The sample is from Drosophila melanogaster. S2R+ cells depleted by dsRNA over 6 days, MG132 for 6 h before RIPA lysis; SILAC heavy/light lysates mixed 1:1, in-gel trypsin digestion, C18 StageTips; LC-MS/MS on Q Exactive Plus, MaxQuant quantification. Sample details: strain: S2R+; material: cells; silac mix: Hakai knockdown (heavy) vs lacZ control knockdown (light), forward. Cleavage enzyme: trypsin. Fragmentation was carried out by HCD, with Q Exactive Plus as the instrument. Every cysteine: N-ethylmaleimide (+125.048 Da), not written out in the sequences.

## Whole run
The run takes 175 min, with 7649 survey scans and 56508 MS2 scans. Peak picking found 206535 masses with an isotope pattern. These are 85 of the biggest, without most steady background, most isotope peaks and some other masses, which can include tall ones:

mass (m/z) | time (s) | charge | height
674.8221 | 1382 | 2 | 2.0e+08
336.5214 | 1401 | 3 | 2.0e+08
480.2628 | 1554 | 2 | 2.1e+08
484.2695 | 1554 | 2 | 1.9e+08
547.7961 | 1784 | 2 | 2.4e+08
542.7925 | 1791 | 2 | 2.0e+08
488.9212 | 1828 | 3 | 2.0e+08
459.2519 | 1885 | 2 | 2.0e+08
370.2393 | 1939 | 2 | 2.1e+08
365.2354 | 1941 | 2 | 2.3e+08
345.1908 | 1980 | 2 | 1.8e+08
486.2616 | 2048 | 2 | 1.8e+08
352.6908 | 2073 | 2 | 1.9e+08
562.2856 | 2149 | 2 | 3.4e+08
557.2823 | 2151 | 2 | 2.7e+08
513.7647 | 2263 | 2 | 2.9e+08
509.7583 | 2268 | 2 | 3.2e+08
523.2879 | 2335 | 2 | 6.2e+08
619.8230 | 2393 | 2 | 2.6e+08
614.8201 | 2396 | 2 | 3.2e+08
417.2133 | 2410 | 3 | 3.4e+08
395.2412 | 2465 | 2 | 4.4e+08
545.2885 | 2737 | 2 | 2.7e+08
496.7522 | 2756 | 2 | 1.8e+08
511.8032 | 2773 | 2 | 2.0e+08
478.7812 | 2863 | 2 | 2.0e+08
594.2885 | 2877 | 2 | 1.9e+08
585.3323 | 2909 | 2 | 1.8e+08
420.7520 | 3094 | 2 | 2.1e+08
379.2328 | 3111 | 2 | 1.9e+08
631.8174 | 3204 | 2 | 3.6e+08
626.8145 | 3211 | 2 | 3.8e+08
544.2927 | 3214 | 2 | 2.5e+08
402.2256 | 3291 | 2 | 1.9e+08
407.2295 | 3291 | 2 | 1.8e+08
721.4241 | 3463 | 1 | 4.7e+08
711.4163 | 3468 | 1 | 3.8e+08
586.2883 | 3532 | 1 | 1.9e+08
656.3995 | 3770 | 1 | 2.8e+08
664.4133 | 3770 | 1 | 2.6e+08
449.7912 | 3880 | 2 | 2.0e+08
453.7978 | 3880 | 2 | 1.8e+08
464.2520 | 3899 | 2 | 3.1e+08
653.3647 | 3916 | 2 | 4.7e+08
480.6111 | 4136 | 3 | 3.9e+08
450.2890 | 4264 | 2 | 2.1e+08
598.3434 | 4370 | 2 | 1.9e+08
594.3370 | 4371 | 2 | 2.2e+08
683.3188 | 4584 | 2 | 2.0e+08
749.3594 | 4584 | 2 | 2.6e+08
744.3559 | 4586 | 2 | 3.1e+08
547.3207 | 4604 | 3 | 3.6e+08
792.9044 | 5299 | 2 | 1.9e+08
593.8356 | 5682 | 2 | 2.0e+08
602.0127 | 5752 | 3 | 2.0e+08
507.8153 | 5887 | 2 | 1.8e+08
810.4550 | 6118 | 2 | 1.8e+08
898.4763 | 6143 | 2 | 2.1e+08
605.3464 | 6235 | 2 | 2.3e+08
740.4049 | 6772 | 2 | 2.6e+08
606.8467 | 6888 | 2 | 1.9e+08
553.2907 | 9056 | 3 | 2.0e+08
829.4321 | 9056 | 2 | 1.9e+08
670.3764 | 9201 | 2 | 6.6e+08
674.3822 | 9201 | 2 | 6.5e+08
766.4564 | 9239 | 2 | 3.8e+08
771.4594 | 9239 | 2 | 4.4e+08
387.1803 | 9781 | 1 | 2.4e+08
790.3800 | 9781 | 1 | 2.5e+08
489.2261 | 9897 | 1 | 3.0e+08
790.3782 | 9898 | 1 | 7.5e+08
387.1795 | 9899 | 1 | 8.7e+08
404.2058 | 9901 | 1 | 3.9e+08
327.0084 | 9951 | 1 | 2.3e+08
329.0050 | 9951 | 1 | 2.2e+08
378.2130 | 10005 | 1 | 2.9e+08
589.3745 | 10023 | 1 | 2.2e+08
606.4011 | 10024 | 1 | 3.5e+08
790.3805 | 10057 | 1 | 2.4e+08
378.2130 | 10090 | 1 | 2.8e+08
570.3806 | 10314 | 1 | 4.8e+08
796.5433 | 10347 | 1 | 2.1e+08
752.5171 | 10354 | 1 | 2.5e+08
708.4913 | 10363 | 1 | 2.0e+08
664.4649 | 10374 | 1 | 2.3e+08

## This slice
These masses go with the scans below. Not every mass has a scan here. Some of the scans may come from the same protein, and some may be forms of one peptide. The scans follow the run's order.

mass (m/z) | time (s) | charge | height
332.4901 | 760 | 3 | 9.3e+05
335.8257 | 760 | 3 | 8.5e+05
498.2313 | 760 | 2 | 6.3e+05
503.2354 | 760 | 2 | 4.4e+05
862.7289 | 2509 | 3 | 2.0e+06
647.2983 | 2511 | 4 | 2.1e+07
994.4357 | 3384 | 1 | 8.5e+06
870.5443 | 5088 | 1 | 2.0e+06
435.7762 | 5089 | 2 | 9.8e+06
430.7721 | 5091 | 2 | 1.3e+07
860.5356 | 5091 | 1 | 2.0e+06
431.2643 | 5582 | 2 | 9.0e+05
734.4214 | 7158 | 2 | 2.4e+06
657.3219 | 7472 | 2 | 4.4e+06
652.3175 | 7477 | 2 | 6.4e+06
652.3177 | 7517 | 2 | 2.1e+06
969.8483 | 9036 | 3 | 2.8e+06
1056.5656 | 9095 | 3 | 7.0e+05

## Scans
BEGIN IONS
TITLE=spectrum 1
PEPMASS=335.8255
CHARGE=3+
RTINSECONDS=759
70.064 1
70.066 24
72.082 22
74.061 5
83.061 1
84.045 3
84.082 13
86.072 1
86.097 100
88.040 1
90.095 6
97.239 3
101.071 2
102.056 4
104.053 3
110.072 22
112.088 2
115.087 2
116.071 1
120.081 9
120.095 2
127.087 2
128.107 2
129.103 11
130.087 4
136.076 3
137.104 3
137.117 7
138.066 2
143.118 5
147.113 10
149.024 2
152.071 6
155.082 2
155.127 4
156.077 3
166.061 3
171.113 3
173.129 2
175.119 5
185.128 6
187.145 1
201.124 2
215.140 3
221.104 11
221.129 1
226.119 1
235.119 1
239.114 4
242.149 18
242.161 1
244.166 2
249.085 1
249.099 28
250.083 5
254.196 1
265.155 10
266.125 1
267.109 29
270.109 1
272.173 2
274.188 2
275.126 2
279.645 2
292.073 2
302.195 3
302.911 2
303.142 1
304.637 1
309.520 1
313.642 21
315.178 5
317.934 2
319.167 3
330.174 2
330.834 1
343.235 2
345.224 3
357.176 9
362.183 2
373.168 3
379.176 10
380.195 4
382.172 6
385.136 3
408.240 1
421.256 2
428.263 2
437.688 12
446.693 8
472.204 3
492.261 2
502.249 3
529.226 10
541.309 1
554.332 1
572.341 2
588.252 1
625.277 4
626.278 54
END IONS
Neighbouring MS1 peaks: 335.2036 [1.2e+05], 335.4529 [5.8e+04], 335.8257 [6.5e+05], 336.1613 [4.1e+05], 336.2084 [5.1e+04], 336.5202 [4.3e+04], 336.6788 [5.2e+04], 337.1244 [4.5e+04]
Ions assigned:
- y1 +R[+10.0083], 185.128
- y2 +G, 242.149
- y3 +D, 357.176
- y4 +D, 472.204
- y5 +G, 529.226
- y6 +P, 626.278
- y6(2+), 313.642
- y7(2+) +H, 382.172
- y8(2+) +E, 446.693
- b3 +LEH, 380.195
- y6-H2O(2+), 304.637
- y7-H2O(2+), 373.168
- y8-H2O(2+), 437.688
- b3-H2O, 362.183
- a2, 215.140
- internal-PG-CO, 127.087
- internal-PG, 155.082
- internal-HP, 235.119
- internal-EH-CO, 239.114
- internal-EH-H2O, 249.099
- internal-EH, 267.109
- internal-PGD, 270.109
- internal-PGDD, 385.136
- Imm-P, 70.066
- Imm-E-H2O, 84.045
- Imm-L/I, 86.097
- Imm-D, 88.040
- Imm-E, 102.056
- Imm-H, 110.072
Match: LEHPGDDGR[+10.0083]
How sure: 0.99
Protein: Protein ultraspiracle (usp, P20153)

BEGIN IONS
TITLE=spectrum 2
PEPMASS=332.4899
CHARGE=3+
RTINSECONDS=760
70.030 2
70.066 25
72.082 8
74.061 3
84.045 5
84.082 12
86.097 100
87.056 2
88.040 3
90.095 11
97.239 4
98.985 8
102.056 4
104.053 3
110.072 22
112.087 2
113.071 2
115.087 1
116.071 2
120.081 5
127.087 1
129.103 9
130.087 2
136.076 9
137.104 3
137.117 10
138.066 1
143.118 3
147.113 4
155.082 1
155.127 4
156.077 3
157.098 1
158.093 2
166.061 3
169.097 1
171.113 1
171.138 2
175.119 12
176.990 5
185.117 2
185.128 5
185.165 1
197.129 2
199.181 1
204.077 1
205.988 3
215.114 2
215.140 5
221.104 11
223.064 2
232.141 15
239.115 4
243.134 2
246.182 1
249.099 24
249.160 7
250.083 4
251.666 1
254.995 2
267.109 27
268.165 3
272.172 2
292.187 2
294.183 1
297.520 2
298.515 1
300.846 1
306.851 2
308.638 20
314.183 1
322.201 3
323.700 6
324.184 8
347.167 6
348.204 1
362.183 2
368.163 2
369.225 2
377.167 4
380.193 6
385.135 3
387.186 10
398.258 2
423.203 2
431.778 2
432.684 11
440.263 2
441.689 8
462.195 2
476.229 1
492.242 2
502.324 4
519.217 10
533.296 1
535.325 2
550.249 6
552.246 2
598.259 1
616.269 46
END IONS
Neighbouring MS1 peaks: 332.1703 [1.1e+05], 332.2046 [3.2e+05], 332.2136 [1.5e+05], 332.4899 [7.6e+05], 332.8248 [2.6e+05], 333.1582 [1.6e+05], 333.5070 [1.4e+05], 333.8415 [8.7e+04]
Compared with scan 1, the neutral mass is about 10.01 Da lighter. Shared peaks include that scan's b3. Shifted by that mass: scan 1's y1 to 175.119, y2 to 232.141, y3 to 347.167, y4 to 462.195, y5 to 519.217.
Ions assigned:
- y1 +R, 175.119
- y2 +G, 232.141
- y3 +D, 347.167
- y4 +D, 462.195
- y5 +G, 519.217
- y6 +P, 616.269
- y6(2+), 308.638
- y7(2+) +H, 377.167
- y8(2+) +E, 441.689
- b2 +LE, 243.134
- b3 +H, 380.193
- y1-NH3, 158.093
- y2-NH3, 215.114
- y6-H2O, 598.259
- y7-H2O(2+), 368.163
- y8-H2O(2+), 432.684
- b3-H2O, 362.183
- a2, 215.140
- internal-PG-CO, 127.087
- internal-PG, 155.082
- internal-EH-CO, 239.115
- internal-EH-H2O, 249.099
- internal-EH, 267.109
- internal-PGDD, 385.135
- Imm-P, 70.066
- Imm-E-H2O, 84.045
- Imm-L/I, 86.097
- Imm-D, 88.040
- Imm-E, 102.056
- Imm-H, 110.072
- Imm-R-NH3, 112.087
Match: LEHPGDDGR
How sure: 0.99
Protein: Protein ultraspiracle (usp, P20153)

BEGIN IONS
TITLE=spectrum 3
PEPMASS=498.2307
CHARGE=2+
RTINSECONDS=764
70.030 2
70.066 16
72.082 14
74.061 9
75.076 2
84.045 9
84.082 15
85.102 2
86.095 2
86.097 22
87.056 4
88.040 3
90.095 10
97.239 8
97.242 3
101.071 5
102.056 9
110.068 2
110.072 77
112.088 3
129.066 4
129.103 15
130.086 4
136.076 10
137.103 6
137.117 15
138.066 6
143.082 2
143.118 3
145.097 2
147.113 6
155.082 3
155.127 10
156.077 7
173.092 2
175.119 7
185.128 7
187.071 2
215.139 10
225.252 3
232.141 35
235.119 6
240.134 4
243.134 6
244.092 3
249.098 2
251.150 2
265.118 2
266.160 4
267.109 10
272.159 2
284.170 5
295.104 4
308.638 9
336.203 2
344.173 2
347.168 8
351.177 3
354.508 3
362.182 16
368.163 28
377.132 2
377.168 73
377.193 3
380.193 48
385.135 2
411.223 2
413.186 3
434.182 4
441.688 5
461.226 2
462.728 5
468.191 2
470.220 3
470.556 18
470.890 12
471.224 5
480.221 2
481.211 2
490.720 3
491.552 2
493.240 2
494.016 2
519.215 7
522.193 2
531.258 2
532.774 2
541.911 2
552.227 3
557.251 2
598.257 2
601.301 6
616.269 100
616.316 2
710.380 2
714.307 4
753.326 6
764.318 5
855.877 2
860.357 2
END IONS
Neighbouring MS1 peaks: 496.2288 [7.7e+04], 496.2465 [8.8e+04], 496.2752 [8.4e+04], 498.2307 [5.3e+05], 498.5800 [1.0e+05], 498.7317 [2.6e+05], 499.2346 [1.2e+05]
Same neutral mass as scan 2, at another charge and at about the same time. Recurring here: scan 2's y1, y2, y3, y5, y6, y6(2+), y7(2+) and y8(2+).
Ions assigned:
- y1 +R, 175.119
- y2 +G, 232.141
- y3 +D, 347.168
- y5 +GD, 519.215
- y6 +P, 616.269
- y6(2+), 308.638
- y7 +H, 753.326
- y7(2+), 377.168
- y8(2+) +E, 441.688
- b2 +LE, 243.134
- b3 +H, 380.193
- b7, 764.318
- y6-H2O, 598.257
- y7-H2O(2+), 368.163
- b3-H2O, 362.182
- a2, 215.139
- internal-PG, 155.082
- internal-HP, 235.119
- internal-EH-H2O, 249.098
- internal-EH, 267.109
- internal-PGDD, 385.135
- Imm-P, 70.066
- Imm-E-H2O, 84.045
- Imm-L/I, 86.097
- Imm-D, 88.040
- Imm-E, 102.056
- Imm-H, 110.072
- Imm-R-NH3, 112.088
Match: LEHPGDDGR
How sure: 0.99
Protein: Protein ultraspiracle (usp, P20153)

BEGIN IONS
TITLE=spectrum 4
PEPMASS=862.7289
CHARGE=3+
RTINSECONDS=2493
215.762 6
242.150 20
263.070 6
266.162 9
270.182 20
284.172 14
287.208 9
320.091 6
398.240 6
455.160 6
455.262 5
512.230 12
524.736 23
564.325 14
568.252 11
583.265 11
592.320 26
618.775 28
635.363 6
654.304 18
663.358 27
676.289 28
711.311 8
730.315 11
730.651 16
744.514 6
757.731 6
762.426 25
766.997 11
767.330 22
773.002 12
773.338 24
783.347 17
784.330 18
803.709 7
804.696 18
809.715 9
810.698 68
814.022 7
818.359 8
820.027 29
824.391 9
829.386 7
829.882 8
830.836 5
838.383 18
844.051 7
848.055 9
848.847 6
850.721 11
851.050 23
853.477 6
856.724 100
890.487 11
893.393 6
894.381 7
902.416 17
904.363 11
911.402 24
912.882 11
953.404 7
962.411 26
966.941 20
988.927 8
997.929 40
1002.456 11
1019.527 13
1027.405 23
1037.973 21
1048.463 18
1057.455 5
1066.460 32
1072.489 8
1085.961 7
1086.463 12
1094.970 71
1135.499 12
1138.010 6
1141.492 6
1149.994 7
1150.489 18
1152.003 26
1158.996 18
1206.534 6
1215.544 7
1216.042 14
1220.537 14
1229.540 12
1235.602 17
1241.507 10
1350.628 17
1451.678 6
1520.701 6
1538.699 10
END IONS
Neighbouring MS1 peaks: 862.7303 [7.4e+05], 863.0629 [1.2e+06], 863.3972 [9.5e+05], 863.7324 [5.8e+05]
Ions assigned:
- y2 +HK, 284.172
- y3 +C, 512.230
- y4 +A, 583.265
- y5 +A, 654.304
- y6 +E, 783.347
- y7 +Q, 911.402
- y8 +H, 1048.463
- y8(2+), 524.736
- y9 +S, 1135.499
- y9(2+), 568.252
- y10(2+) +T, 618.775
- y11(2+) +D, 676.289
- y13(2+) +TD, 784.330
- y14(2+) +E, 848.847
- y15(2+) +Q, 912.882
- y16(2+) +V, 962.411
- y17(2+) +A, 997.929
- y18(2+) +H, 1066.460
- y19(2+) +G, 1094.970
- y20(2+) +Q, 1158.996
- y20(3+), 773.002
- y21(2+) +L, 1215.544
- y21(3+), 810.698
- b3 +GVL, 270.182
- b4 +Q, 398.240
- b5 +G, 455.262
- b6 +H, 592.320
- b7 +A, 663.358
- b8 +V, 762.426
- b9 +Q, 890.487
- b10 +E, 1019.527
- b12 +TD, 1235.602
- b13 +D, 1350.628
- b14 +T, 1451.678
- b15 +S, 1538.699
- b16(2+) +H, 838.383
- b17(2+) +Q, 902.416
- b18(2+) +E, 966.941
- b19(2+) +A, 1002.456
- b20(2+) +A, 1037.973
- b21(2+) +C, 1152.003
- b22(2+) +H, 1220.537
- y2-H2O, 266.162
- y7-H2O, 893.393
- y7-NH3, 894.381
- y15-NH3(2+), 904.363
- y16-H2O(2+), 953.404
- y17-H2O(2+), 988.927
- y18-H2O(2+), 1057.455
- y19-H2O(2+), 1085.961
- y19-NH3(2+), 1086.463
- y20-H2O(2+), 1149.994
- y20-NH3(2+), 1150.489
- y21-H2O(2+), 1206.534
- b15-H2O, 1520.701
- b16-H2O(2+), 829.386
- b16-NH3(2+), 829.882
- a6, 564.325
- a7, 635.363
- precursor-H2O(3+), 856.724
- internal-LQ, 242.150
- y20(3+) iso1, 773.338
- y21(2+) iso1, 1216.042
Match: GVLQGHAVQETDDTSHQEAACHK
How sure: 0.99
Protein: Alpha-1-antiproteinase (SERPINA1, P34955, Bos taurus), a common contaminant

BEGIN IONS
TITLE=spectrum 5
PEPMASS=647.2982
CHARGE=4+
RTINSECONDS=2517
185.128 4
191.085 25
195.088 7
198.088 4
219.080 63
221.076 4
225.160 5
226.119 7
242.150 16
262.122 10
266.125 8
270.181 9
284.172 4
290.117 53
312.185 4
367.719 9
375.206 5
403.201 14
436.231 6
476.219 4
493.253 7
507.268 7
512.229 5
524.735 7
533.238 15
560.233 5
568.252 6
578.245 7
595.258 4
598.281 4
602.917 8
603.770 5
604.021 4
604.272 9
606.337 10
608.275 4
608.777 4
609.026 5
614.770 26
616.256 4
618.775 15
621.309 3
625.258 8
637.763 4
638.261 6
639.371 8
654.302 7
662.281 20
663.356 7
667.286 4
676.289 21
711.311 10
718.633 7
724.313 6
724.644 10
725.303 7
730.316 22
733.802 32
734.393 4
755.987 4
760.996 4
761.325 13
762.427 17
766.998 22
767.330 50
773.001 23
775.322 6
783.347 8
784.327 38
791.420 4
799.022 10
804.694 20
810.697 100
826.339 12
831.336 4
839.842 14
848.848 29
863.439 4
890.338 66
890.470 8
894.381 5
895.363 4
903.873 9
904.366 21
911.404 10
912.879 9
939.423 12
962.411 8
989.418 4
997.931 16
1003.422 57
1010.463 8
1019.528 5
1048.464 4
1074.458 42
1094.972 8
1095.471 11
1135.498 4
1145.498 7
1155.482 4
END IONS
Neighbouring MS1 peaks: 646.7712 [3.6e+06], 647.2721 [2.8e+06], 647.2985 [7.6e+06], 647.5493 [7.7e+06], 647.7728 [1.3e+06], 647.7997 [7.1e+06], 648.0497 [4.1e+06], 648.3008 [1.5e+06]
Same neutral mass as scan 4, in a different charge state and at about the same time. Recurring here: that scan's y13(2+), y14(2+), y15(2+), y16(2+), y17(2+), y19(2+), y20(3+) and y21(3+).
Ions assigned:
- y2 +HK, 284.172
- y3 +C, 512.229
- y5 +AA, 654.302
- y6 +E, 783.347
- y7 +Q, 911.404
- y8 +H, 1048.464
- y8(2+), 524.735
- y9 +S, 1135.498
- y9(2+), 568.252
- y10(2+) +T, 618.775
- y11(2+) +D, 676.289
- y12(2+) +D, 733.802
- y13(2+) +T, 784.327
- y14(2+) +E, 848.848
- y15(2+) +Q, 912.879
- y16(2+) +V, 962.411
- y17(2+) +A, 997.931
- y18(3+) +H, 711.311
- y19(2+) +G, 1094.972
- y19(3+), 730.316
- y20(3+) +Q, 773.001
- y21(3+) +L, 810.697
- y21(4+), 608.275
- b3 +GVL, 270.181
- b7, 663.356
- b8 +V, 762.427
- b10 +QE, 1019.528
- y7-NH3, 894.381
- y11-H2O(2+), 667.286
- y13-H2O(2+), 775.322
- y14-H2O(2+), 839.842
- y15-H2O(2+), 903.873
- y15-NH3(2+), 904.366
- y17-NH3(2+), 989.418
- internal-GHA, 266.125
- internal-LQGH, 436.231
- y19(2+) iso1, 1095.471
Match: GVLQGHAVQETDDTSHQEAACHK
How sure: 0.99
Protein: Alpha-1-antiproteinase (SERPINA1, P34955, Bos taurus), a common contaminant

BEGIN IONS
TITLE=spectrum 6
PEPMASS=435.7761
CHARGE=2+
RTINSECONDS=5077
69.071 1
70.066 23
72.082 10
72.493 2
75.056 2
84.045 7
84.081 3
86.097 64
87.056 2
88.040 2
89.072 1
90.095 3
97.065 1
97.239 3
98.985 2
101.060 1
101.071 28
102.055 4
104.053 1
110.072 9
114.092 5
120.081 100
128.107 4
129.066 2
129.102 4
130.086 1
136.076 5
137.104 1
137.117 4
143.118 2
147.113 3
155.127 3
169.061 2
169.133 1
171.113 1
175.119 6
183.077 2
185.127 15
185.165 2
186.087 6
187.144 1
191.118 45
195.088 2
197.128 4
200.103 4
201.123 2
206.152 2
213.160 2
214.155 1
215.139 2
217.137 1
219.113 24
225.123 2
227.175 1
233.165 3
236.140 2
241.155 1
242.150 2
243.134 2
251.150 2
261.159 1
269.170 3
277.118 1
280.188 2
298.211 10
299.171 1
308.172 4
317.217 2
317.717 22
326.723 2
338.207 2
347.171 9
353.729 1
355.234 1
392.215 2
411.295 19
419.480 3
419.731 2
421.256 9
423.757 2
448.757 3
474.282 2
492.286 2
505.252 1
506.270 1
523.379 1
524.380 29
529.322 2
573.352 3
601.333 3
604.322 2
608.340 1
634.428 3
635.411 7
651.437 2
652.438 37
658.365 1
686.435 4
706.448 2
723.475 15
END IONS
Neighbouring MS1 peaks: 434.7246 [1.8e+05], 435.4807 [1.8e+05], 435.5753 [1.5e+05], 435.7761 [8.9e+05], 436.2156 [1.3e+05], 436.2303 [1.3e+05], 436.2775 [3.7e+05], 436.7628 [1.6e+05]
Ions assigned:
- y1 +R[+10.0083], 185.127
- y2 +L, 298.211
- y3 +L, 411.295
- y4 +L, 524.380
- y5 +Q, 652.438
- y5(2+), 326.723
- y6 +A, 723.475
- b2 +FA, 219.113
- b3 +Q, 347.171
- y5-NH3, 635.411
- y6-NH3, 706.448
- y6-NH3(2+), 353.729
- a2, 191.118
- internal-AQ, 200.103
- internal-QL-CO, 214.155
- internal-LL, 227.175
- internal-QL, 242.150
- internal-QLL, 355.234
- Imm-Q-NH3, 84.045
- Imm-L/I, 86.097
- Imm-Q, 101.071
- Imm-F, 120.081
Match: FAQLLLR[+10.0083]
How sure: 0.99
Protein: Protein ultraspiracle (usp, P20153) (or a close relative)

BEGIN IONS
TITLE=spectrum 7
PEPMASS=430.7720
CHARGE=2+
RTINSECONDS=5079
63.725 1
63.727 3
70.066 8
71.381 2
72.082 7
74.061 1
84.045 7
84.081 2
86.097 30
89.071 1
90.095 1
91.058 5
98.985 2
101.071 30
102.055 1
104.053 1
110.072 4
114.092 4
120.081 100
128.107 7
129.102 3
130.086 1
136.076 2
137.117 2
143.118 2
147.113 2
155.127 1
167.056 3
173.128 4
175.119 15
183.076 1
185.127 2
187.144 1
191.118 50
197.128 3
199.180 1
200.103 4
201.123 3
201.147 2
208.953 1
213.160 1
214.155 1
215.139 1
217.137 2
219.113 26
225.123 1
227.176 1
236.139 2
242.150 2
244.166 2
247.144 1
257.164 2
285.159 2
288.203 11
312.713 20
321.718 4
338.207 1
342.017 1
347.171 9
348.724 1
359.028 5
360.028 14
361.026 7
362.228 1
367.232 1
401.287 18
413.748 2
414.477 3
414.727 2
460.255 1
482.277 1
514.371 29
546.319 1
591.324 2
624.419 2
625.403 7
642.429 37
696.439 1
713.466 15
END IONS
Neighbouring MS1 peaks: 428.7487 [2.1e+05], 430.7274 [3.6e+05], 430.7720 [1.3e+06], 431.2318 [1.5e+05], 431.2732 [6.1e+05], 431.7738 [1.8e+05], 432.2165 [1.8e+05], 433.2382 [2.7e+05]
Compared with scan 6, this peptide measures about 10.01 Da lighter. Recurring here: that scan's b2 and b3. Shifted by that mass: that scan's y1 to 175.119, y2 to 288.203, y3 to 401.287, y4 to 514.371, y5 to 642.429.
Ions assigned:
- y1 +R, 175.119
- y2 +L, 288.203
- y3 +L, 401.287
- y4 +L, 514.371
- y5 +Q, 642.429
- y5(2+), 321.718
- y6 +A, 713.466
- b2 +FA, 219.113
- b3 +Q, 347.171
- b4 +L, 460.255
- y5-NH3, 625.403
- y6-NH3, 696.439
- y6-NH3(2+), 348.724
- a2, 191.118
- internal-LL-CO, 199.180
- internal-AQ, 200.103
- internal-QL-CO, 214.155
- internal-LL, 227.176
- internal-QL, 242.150
- Imm-Q-NH3, 84.045
- Imm-L/I, 86.097
- Imm-Q, 101.071
- Imm-F, 120.081
Match: FAQLLLR
How sure: 0.99
Protein: Protein ultraspiracle (usp, P20153) (or a close relative)

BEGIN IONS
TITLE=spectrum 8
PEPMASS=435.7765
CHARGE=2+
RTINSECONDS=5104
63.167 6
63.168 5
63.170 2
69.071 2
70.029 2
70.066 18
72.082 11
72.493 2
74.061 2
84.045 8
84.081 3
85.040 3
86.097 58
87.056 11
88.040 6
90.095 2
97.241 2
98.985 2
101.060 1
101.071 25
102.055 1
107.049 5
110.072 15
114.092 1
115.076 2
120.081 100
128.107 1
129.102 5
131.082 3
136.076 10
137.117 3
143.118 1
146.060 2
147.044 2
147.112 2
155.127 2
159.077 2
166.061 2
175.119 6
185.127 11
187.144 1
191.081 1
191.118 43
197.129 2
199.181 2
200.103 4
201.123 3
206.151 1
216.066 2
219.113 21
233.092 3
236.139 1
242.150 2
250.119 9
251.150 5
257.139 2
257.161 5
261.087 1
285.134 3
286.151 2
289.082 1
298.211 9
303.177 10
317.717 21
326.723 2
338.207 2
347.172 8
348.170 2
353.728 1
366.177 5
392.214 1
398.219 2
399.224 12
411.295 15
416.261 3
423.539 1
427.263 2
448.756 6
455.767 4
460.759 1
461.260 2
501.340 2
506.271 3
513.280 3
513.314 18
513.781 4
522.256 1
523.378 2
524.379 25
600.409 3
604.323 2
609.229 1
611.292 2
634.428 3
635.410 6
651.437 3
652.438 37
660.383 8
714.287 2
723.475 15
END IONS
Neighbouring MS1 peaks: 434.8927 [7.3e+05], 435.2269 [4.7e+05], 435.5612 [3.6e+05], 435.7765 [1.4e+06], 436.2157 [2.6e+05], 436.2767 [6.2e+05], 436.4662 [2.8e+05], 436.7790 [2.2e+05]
The same precursor as scan 6 and at about the same time. Shared peaks include that scan's b3, y1, y2, y3, y4, y5, y5(2+) and y6.
Ions assigned:
- y1 +R[+10.0083], 185.127
- y2 +L, 298.211
- y3 +L, 411.295
- y4 +L, 524.379
- y5 +Q, 652.438
- y5(2+), 326.723
- y6 +A, 723.475
- b2 +FA, 219.113
- b3 +Q, 347.172
- y5-NH3, 635.410
- y6-NH3(2+), 353.728
- a2, 191.118
- precursor-NH3(2+), 427.263
- internal-AQ, 200.103
- internal-QL, 242.150
- Imm-Q-NH3, 84.045
- Imm-L/I, 86.097
- Imm-Q, 101.071
- Imm-F, 120.081
Match: FAQLLLR[+10.0083]
How sure: 0.99
Protein: Protein ultraspiracle (usp, P20153) (or a close relative)

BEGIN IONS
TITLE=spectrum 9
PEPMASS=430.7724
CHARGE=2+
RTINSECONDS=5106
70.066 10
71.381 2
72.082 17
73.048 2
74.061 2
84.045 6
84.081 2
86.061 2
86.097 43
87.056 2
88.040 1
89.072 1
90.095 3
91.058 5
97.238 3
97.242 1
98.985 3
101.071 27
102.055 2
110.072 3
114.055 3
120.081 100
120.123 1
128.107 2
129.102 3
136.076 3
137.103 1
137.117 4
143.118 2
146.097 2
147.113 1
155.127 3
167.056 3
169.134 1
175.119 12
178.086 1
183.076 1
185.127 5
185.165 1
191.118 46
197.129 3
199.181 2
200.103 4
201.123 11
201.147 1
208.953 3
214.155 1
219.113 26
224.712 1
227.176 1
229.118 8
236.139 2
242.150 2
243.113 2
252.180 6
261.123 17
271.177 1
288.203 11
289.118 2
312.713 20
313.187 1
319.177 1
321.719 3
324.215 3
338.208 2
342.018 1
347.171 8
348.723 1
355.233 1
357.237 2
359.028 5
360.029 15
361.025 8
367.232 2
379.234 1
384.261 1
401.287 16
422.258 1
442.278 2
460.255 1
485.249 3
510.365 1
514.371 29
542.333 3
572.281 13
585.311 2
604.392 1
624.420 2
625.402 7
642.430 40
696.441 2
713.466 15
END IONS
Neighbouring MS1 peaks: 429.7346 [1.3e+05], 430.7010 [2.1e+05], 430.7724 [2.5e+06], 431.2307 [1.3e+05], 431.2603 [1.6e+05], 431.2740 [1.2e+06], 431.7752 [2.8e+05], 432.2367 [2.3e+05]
Same precursor as scan 7 and at about the same time. The peaks in common include that scan's b4, y1, y2, y3, y4, y5, y5(2+) and y6.
Ions assigned:
- y1 +R, 175.119
- y2 +L, 288.203
- y3 +L, 401.287
- y4 +L, 514.371
- y5 +Q, 642.430
- y5(2+), 321.719
- y6 +A, 713.466
- y6(2+), 357.237
- b2 +FA, 219.113
- b3 +Q, 347.171
- b4 +L, 460.255
- y2-NH3, 271.177
- y3-NH3, 384.261
- y5-NH3, 625.402
- y6-NH3, 696.441
- y6-NH3(2+), 348.723
- a2, 191.118
- a3, 319.177
- precursor-NH3(2+), 422.258
- internal-LL-CO, 199.181
- internal-AQ, 200.103
- internal-QL-CO, 214.155
- internal-LL, 227.176
- internal-QL, 242.150
- internal-AQL, 313.187
- internal-QLL, 355.233
- Imm-Q-NH3, 84.045
- Imm-L/I, 86.097
- Imm-Q, 101.071
- Imm-F, 120.081
Match: FAQLLLR
How sure: 0.99
Protein: Protein ultraspiracle (usp, P20153) (or a close relative)

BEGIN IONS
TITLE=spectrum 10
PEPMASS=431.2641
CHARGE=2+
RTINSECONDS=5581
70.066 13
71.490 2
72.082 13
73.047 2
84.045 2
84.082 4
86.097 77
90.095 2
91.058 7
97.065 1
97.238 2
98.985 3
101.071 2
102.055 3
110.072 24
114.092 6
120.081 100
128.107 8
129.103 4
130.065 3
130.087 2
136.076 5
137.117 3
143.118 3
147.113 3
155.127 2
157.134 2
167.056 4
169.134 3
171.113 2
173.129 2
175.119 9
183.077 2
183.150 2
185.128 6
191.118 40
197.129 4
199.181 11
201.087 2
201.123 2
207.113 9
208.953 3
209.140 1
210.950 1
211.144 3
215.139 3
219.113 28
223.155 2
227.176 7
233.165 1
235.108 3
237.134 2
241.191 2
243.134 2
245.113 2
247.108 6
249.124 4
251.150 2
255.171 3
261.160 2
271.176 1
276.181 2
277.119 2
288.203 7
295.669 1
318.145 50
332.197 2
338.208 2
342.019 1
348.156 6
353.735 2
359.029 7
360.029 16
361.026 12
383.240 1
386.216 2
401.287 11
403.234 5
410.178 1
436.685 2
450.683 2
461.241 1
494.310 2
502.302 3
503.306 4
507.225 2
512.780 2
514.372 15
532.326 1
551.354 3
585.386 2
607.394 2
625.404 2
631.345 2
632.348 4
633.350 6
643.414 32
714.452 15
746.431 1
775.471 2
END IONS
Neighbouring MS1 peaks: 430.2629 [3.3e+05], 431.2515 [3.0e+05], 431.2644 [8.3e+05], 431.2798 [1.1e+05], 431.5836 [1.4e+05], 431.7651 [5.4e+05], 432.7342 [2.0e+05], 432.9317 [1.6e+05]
Compared with scan 9, this peptide measures about 0.98 Da heavier. The peaks in common include scan 9's b2, y1, y2, y3 and y4. Moved by the same mass: that scan's b3 to 348.156, b4 to 461.241, y5 to 643.414, y6 to 714.452.
Ions assigned:
- y1 +R, 175.119
- y2 +L, 288.203
- y3 +L, 401.287
- y4 +L, 514.372
- y5 +Q[+0.9840], 643.414
- y6 +A, 714.452
- b2 +FA, 219.113
- b3 +Q[+0.9840], 348.156
- b4 +L, 461.241
- y2-NH3, 271.176
- a2, 191.118
- internal-LL-CO, 199.181
- internal-AQ[+0.9840], 201.087
- internal-Q[+0.9840]L-CO, 215.139
- internal-LL, 227.176
- internal-Q[+0.9840]L, 243.134
- Imm-L/I, 86.097
- Imm-F, 120.081
Match: FAQ[+0.9840]LLLR
How sure: 0.99
Protein: Protein ultraspiracle (usp, P20153) (or a close relative)

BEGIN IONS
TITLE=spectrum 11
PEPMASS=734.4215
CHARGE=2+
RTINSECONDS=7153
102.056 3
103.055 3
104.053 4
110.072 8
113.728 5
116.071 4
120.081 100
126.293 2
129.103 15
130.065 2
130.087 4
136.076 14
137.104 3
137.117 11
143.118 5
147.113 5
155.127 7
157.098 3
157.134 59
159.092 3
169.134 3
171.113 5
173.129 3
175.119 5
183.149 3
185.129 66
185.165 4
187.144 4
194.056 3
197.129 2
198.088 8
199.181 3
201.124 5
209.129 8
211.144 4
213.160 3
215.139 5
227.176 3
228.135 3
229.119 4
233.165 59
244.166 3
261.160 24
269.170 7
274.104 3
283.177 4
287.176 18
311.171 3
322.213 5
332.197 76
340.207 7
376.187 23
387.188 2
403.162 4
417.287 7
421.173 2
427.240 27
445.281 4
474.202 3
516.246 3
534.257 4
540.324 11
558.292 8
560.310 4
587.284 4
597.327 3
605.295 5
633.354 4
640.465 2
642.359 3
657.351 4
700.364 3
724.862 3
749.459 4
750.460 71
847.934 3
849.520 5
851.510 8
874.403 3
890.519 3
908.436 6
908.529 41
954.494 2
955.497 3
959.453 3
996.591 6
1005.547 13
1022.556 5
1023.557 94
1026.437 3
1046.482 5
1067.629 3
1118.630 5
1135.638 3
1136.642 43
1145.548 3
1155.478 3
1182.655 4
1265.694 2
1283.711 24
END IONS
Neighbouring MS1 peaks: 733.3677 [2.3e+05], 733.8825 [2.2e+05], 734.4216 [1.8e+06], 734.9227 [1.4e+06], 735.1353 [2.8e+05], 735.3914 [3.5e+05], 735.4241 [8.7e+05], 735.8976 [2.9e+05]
Ions assigned: none made
Match: unassigned

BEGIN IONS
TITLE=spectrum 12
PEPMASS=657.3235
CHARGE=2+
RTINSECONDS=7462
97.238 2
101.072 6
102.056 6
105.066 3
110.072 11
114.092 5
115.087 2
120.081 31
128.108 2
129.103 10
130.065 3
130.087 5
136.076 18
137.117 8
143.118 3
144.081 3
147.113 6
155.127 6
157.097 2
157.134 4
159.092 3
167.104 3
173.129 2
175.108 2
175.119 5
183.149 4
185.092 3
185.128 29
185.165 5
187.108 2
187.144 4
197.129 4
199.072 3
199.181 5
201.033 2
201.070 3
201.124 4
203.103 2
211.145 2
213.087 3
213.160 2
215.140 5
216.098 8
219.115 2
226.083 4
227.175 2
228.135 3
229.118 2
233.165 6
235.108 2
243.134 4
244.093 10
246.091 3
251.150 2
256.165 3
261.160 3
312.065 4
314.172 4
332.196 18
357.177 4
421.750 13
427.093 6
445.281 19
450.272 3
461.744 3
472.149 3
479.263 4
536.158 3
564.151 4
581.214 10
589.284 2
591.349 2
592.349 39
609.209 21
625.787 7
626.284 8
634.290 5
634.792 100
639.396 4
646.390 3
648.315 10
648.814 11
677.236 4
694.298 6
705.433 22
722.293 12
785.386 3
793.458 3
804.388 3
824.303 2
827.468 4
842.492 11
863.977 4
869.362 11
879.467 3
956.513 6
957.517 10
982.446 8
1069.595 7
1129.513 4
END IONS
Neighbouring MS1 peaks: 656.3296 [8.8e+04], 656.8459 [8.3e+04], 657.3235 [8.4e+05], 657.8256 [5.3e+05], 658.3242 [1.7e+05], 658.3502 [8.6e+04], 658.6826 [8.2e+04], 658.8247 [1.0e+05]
Ions assigned:
- y1 +R[+10.0083], 185.128
- y2 +F, 332.196
- y3 +L, 445.281
- y4 +F, 592.349
- y5 +L, 705.433
- y6 +H, 842.492
- y6(2+), 421.750
- y7 +D, 957.517
- y7(2+), 479.263
- b3 +CQD, 472.149
- b4 +H, 609.209
- b5 +L, 722.293
- b6 +F, 869.362
- b7 +L, 982.446
- b8 +F, 1129.513
- a1, 201.070
- a4, 581.214
- a5, 694.298
- precursor-H2O(2+), 648.315
- precursor-NH3(2+), 648.814
- internal-QD-CO, 216.098
- internal-LF-CO, 233.165
- internal-QD, 244.093
- internal-HL, 251.150
- internal-LF, 261.160
- Imm-Q, 101.072
- Imm-H, 110.072
- Imm-F, 120.081
Match: CQDHLFLFR[+10.0083]
How sure: 0.99
Protein: Protein ultraspiracle (usp, P20153)

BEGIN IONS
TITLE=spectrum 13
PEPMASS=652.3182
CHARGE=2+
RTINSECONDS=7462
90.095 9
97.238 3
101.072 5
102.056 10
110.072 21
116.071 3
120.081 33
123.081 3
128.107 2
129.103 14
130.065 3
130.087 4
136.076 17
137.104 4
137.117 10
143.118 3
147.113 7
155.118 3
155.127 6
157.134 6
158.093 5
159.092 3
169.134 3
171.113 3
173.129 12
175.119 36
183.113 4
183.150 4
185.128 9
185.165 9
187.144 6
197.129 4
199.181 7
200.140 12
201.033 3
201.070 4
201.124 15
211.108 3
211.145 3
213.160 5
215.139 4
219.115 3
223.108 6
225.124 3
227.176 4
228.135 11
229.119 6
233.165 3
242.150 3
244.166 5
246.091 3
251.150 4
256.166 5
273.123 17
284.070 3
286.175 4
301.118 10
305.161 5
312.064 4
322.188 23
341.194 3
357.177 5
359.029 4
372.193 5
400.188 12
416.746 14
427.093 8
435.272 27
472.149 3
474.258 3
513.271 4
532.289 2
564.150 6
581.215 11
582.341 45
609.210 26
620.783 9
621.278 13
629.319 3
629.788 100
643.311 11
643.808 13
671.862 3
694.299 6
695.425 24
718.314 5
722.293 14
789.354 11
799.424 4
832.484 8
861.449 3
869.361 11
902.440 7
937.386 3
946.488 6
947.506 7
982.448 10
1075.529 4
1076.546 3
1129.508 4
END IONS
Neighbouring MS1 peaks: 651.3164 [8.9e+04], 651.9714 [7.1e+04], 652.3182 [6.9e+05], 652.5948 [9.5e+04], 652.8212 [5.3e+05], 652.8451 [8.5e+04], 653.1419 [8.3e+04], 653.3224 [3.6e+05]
Compared with scan 12, this peptide measures about 10.01 Da lighter. Recurring here: that scan's b3, b4, b5, b6, b7 and b8. Shifted by that mass: scan 12's y1 to 175.119, y2 to 322.188, y3 to 435.272, y4 to 582.341, y5 to 695.425.
Ions assigned:
- y1 +R, 175.119
- y2 +F, 322.188
- y3 +L, 435.272
- y4 +F, 582.341
- y5 +L, 695.425
- y6 +H, 832.484
- y6(2+), 416.746
- y7 +D, 947.506
- y7(2+), 474.258
- b3 +CQD, 472.149
- b4 +H, 609.210
- b5 +L, 722.293
- b6 +F, 869.361
- b7 +L, 982.448
- b8 +F, 1129.508
- y1-NH3, 158.093
- y2-NH3, 305.161
- a1, 201.070
- a4, 581.215
- a5, 694.299
- precursor-H2O(2+), 643.311
- precursor-NH3(2+), 643.808
- Imm-Q, 101.072
- Imm-H, 110.072
- Imm-F, 120.081
Match: CQDHLFLFR
How sure: 0.99
Protein: Protein ultraspiracle (usp, P20153)

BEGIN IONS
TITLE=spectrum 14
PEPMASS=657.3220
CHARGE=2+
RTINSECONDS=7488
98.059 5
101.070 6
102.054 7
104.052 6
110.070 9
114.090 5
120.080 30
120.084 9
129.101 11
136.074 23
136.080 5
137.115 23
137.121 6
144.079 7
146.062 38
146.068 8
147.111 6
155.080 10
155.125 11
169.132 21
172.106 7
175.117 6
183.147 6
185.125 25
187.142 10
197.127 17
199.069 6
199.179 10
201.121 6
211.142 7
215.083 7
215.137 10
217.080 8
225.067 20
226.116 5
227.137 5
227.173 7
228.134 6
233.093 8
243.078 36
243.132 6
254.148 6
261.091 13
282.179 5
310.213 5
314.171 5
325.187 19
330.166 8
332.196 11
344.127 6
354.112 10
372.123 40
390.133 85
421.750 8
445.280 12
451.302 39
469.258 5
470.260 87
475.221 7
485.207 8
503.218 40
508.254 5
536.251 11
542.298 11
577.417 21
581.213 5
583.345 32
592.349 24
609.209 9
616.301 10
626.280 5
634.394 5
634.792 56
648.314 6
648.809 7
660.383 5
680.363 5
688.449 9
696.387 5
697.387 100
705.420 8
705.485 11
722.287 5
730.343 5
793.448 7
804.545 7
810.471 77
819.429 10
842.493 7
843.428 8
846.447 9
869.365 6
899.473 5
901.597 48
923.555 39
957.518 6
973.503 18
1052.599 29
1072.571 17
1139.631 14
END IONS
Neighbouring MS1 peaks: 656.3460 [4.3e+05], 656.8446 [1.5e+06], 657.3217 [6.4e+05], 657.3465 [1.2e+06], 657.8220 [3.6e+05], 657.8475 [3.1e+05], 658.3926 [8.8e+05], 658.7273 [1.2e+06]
The same precursor as scan 12 and at about the same time. The peaks in common include scan 12's b6, y1, y2, y3, y4, y6, y6(2+) and y7.
Ions assigned:
- y1 +R[+10.0083], 185.125
- y2 +F, 332.196
- y3 +L, 445.280
- y4 +F, 592.349
- y6 +HL, 842.493
- y6(2+), 421.750
- y7 +D, 957.518
- b4, 609.209
- b5 +L, 722.287
- b6 +F, 869.365
- y7-H2O(2+), 470.260
- a4, 581.213
- precursor-H2O(2+), 648.314
- precursor-NH3(2+), 648.809
- Imm-Q, 101.070
- Imm-H, 110.070
- Imm-F, 120.080
Match: CQDHLFLFR[+10.0083]
How sure: 0.99
Protein: Protein ultraspiracle (usp, P20153)

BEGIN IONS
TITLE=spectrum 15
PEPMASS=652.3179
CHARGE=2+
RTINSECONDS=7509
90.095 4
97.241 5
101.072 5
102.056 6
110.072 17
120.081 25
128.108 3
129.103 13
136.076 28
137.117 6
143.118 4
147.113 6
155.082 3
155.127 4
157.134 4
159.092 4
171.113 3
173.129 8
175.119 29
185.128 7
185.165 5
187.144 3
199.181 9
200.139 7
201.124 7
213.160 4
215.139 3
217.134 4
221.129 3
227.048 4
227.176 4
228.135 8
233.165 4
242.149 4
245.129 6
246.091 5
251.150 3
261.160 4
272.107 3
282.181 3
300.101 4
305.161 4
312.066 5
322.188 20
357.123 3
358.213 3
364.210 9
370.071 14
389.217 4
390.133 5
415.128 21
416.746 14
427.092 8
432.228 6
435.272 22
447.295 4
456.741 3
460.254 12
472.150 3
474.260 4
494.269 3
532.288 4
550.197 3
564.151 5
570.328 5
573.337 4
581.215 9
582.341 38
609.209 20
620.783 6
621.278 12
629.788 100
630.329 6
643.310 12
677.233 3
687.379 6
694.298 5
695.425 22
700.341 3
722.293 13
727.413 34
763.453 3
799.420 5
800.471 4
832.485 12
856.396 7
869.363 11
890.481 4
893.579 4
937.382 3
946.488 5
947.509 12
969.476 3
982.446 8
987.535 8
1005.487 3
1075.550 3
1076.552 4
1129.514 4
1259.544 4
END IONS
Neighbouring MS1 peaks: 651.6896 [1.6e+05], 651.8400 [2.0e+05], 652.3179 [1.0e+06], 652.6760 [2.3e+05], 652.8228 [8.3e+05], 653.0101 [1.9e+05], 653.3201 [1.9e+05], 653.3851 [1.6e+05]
Same precursor as scan 13. The peaks in common include scan 13's y2, y3, y4, y5, y6, y6(2+), y7 and y7(2+).
Ions assigned:
- y1 +R, 175.119
- y2 +F, 322.188
- y3 +L, 435.272
- y4 +F, 582.341
- y5 +L, 695.425
- y6 +H, 832.485
- y6(2+), 416.746
- y7 +D, 947.509
- y7(2+), 474.260
- b2 +CQ, 357.123
- b3 +D, 472.150
- b4 +H, 609.209
- b5 +L, 722.293
- b6 +F, 869.363
- b7 +L, 982.446
- b8 +F, 1129.514
- y2-NH3, 305.161
- a4, 581.215
- a5, 694.298
- precursor-H2O(2+), 643.310
- Imm-Q, 101.072
- Imm-H, 110.072
- Imm-F, 120.081
Match: CQDHLFLFR
How sure: 0.99
Protein: Protein ultraspiracle (usp, P20153)
Likely interfering peptide: HFIENTNLPFLPTPMGK (3+), giving y1 147.113, y4 432.228, y6 630.329, b7 856.396, y8 890.481, b8 969.476, y9 987.535

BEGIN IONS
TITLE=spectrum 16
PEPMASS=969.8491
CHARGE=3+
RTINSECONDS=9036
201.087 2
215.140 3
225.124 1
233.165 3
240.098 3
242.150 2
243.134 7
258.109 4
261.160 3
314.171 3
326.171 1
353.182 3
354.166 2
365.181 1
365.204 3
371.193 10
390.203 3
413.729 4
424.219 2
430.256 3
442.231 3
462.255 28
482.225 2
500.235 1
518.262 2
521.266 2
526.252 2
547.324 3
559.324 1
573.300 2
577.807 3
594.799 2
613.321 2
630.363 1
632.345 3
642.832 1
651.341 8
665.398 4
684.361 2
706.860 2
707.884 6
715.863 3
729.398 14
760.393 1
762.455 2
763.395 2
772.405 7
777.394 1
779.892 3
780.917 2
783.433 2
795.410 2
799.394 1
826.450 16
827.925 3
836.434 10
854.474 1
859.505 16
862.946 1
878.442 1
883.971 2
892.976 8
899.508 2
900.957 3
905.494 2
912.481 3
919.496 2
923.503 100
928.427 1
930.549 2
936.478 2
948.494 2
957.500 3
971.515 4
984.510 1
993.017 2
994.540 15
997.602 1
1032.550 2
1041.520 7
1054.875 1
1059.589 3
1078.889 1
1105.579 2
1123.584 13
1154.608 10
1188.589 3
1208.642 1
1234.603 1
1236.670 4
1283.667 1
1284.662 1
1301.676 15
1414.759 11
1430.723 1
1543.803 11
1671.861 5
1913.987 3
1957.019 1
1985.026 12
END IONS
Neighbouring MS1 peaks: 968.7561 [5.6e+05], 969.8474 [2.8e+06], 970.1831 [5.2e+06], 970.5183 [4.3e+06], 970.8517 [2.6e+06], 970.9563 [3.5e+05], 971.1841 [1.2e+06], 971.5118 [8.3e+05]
Ions assigned:
- y6, 632.345
- y7 +P, 729.398
- y7(2+), 365.204
- y8 +P, 826.450
- y8(2+), 413.729
- y9 +P, 923.503
- y9(2+), 462.255
- y10 +A, 994.540
- y11 +E, 1123.584
- y12 +L, 1236.670
- b2 +IT, 215.140
- b5 +SDR, 573.300
- b7 +PL, 783.433
- b8 +E, 912.481
- b9 +E, 1041.520
- b9(2+), 521.266
- b10 +L, 1154.608
- b10(2+), 577.807
- b11 +F, 1301.676
- b11(2+), 651.341
- b12 +L, 1414.759
- b12(2+), 707.884
- b13 +E, 1543.803
- b13(2+), 772.405
- b14 +Q, 1671.861
- b14(2+), 836.434
- b15(2+) +L, 892.976
- b16 +E, 1913.987
- b16(2+), 957.500
- b17 +A, 1985.026
- b17(2+), 993.017
- y5-NH3, 518.262
- y7-CH4SO, 665.398
- y8-CH4SO, 762.455
- y9-CH4SO, 859.505
- y9-CH4SO(2+), 430.256
- y11-CH4SO, 1059.589
- y11-H2O, 1105.579
- y15-NH3(2+), 795.410
- b11-H2O, 1283.667
- b11-NH3(2+), 642.832
- b13-H2O(2+), 763.395
- b14-NH3(2+), 827.925
- b15-H2O(2+), 883.971
- b16-H2O(2+), 948.494
- b17-NH3(2+), 984.510
- a17, 1957.019
- internal-EA, 201.087
- internal-LE-H2O, 225.124
- internal-LF-CO, 233.165
- internal-EQ-H2O, 240.098
- internal-QL, 242.150
- internal-LE, 243.134
- internal-EQ, 258.109
- internal-LF, 261.160
- internal-LEA, 314.171
- internal-LEQ-H2O, 353.182
- internal-LEQ, 371.193
- internal-ELF, 390.203
- internal-QLEA, 442.231
- internal-EQLE, 500.235
- internal-PPPPGL, 559.324
- b11-H2O iso1, 1284.662
Match: ITSDRPLEELFLEQLEAPPPPGLAM[+15.9949]K
How sure: 0.99
Protein: Protein ultraspiracle (usp, P20153)

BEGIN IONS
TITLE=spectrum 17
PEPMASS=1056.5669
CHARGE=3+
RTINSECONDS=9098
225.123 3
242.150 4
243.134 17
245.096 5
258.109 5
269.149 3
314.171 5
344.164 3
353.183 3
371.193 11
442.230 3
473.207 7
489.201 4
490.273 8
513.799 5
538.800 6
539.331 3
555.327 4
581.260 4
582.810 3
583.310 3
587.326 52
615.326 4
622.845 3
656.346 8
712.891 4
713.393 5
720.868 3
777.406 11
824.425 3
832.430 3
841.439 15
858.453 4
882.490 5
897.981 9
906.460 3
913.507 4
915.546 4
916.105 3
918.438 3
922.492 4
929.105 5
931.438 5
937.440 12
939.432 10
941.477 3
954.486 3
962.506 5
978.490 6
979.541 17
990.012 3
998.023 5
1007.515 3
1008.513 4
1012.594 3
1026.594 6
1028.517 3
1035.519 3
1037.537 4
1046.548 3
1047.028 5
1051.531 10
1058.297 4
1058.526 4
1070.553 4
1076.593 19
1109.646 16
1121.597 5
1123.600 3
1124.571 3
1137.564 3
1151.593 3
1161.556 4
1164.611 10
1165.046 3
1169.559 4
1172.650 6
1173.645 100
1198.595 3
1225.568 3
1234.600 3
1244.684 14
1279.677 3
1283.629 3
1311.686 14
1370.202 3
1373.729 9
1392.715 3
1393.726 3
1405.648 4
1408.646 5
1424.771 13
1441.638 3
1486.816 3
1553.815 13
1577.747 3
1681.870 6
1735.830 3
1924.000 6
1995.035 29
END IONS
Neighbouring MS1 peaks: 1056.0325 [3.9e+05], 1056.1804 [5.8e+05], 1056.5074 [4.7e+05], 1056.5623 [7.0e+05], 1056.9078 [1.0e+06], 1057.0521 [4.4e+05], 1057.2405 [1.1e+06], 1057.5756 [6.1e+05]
Ions assigned:
- y5, 615.326
- y8 +PGL, 882.490
- y9 +P, 979.541
- y9(2+), 490.273
- y10 +P, 1076.593
- y10(2+), 538.800
- y11 +P, 1173.645
- y11(2+), 587.326
- y12 +A, 1244.684
- y12(2+), 622.845
- y13 +E, 1373.729
- y14 +L, 1486.816
- y20(2+), 1123.600
- b5, 583.310
- b8 +PLE, 922.492
- b9 +E, 1051.531
- b10 +L, 1164.611
- b10(2+), 582.810
- b11 +F, 1311.686
- b11(2+), 656.346
- b12 +L, 1424.771
- b12(2+), 712.891
- b13 +E, 1553.815
- b13(2+), 777.406
- b14 +Q, 1681.870
- b14(2+), 841.439
- b15(2+) +L, 897.981
- b16 +E, 1924.000
- b16(2+), 962.506
- b17 +A, 1995.035
- b17(2+), 998.023
- b18(2+) +P, 1046.548
- y2-H2O, 243.134
- y9-CH4SO, 915.546
- y10-CH4SO, 1012.594
- y11-CH4SO, 1109.646
- y11-CH4SO(2+), 555.327
- b14-H2O(2+), 832.430
- b18-H2O(2+), 1037.537
- internal-QL, 242.150
- internal-EQ, 258.109
- internal-LEA, 314.171
- internal-LEQ-H2O, 353.183
- internal-LEQ, 371.193
- internal-QLEA, 442.230
- b12(2+) iso1, 713.393
Match: ITSDR[+10.0083]PLEELFLEQLEAPPPPGLAM[+15.9949]K[+8.0142]LE
How sure: 0.99
Protein: Protein ultraspiracle (usp, P20153)

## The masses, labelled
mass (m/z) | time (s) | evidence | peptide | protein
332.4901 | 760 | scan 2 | LEHPGDDGR | usp
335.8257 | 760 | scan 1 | LEHPGDDGR[+10.0083] | usp
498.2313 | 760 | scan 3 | LEHPGDDGR | usp
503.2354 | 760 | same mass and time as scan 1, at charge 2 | LEHPGDDGR[+10.0083] | usp
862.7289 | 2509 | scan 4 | GVLQGHAVQETDDTSHQEAACHK | SERPINA1 of Bos taurus, a contaminant
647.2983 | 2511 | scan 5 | GVLQGHAVQETDDTSHQEAACHK | SERPINA1 of Bos taurus, a contaminant
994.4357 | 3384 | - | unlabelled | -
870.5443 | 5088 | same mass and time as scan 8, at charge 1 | FAQLLLR[+10.0083] | usp (or a close relative)
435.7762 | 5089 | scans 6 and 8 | FAQLLLR[+10.0083] | usp (or a close relative)
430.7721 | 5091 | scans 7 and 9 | FAQLLLR | usp (or a close relative)
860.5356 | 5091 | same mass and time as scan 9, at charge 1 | FAQLLLR | usp (or a close relative)
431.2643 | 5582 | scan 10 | FAQ[+0.9840]LLLR | usp (or a close relative)
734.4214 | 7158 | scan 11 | unlabelled | -
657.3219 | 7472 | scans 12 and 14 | CQDHLFLFR[+10.0083] | usp
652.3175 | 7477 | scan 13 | CQDHLFLFR | usp
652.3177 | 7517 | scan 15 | CQDHLFLFR | usp
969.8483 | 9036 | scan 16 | ITSDRPLEELFLEQLEAPPPPGLAM[+15.9949]K | usp
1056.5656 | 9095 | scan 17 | ITSDR[+10.0083]PLEELFLEQLEAPPPPGLAM[+15.9949]K[+8.0142]LE | usp

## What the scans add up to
- Scans 1, 2, 3, 6, 7, 8, 9, 10, 12, 13, 14, 15, 16 and 17: 5 peptides of Protein ultraspiracle (usp, P20153). These scans cover residues 446-461 and 472-508 of its 508 residues. 1 of the peptides could also come from a close relative.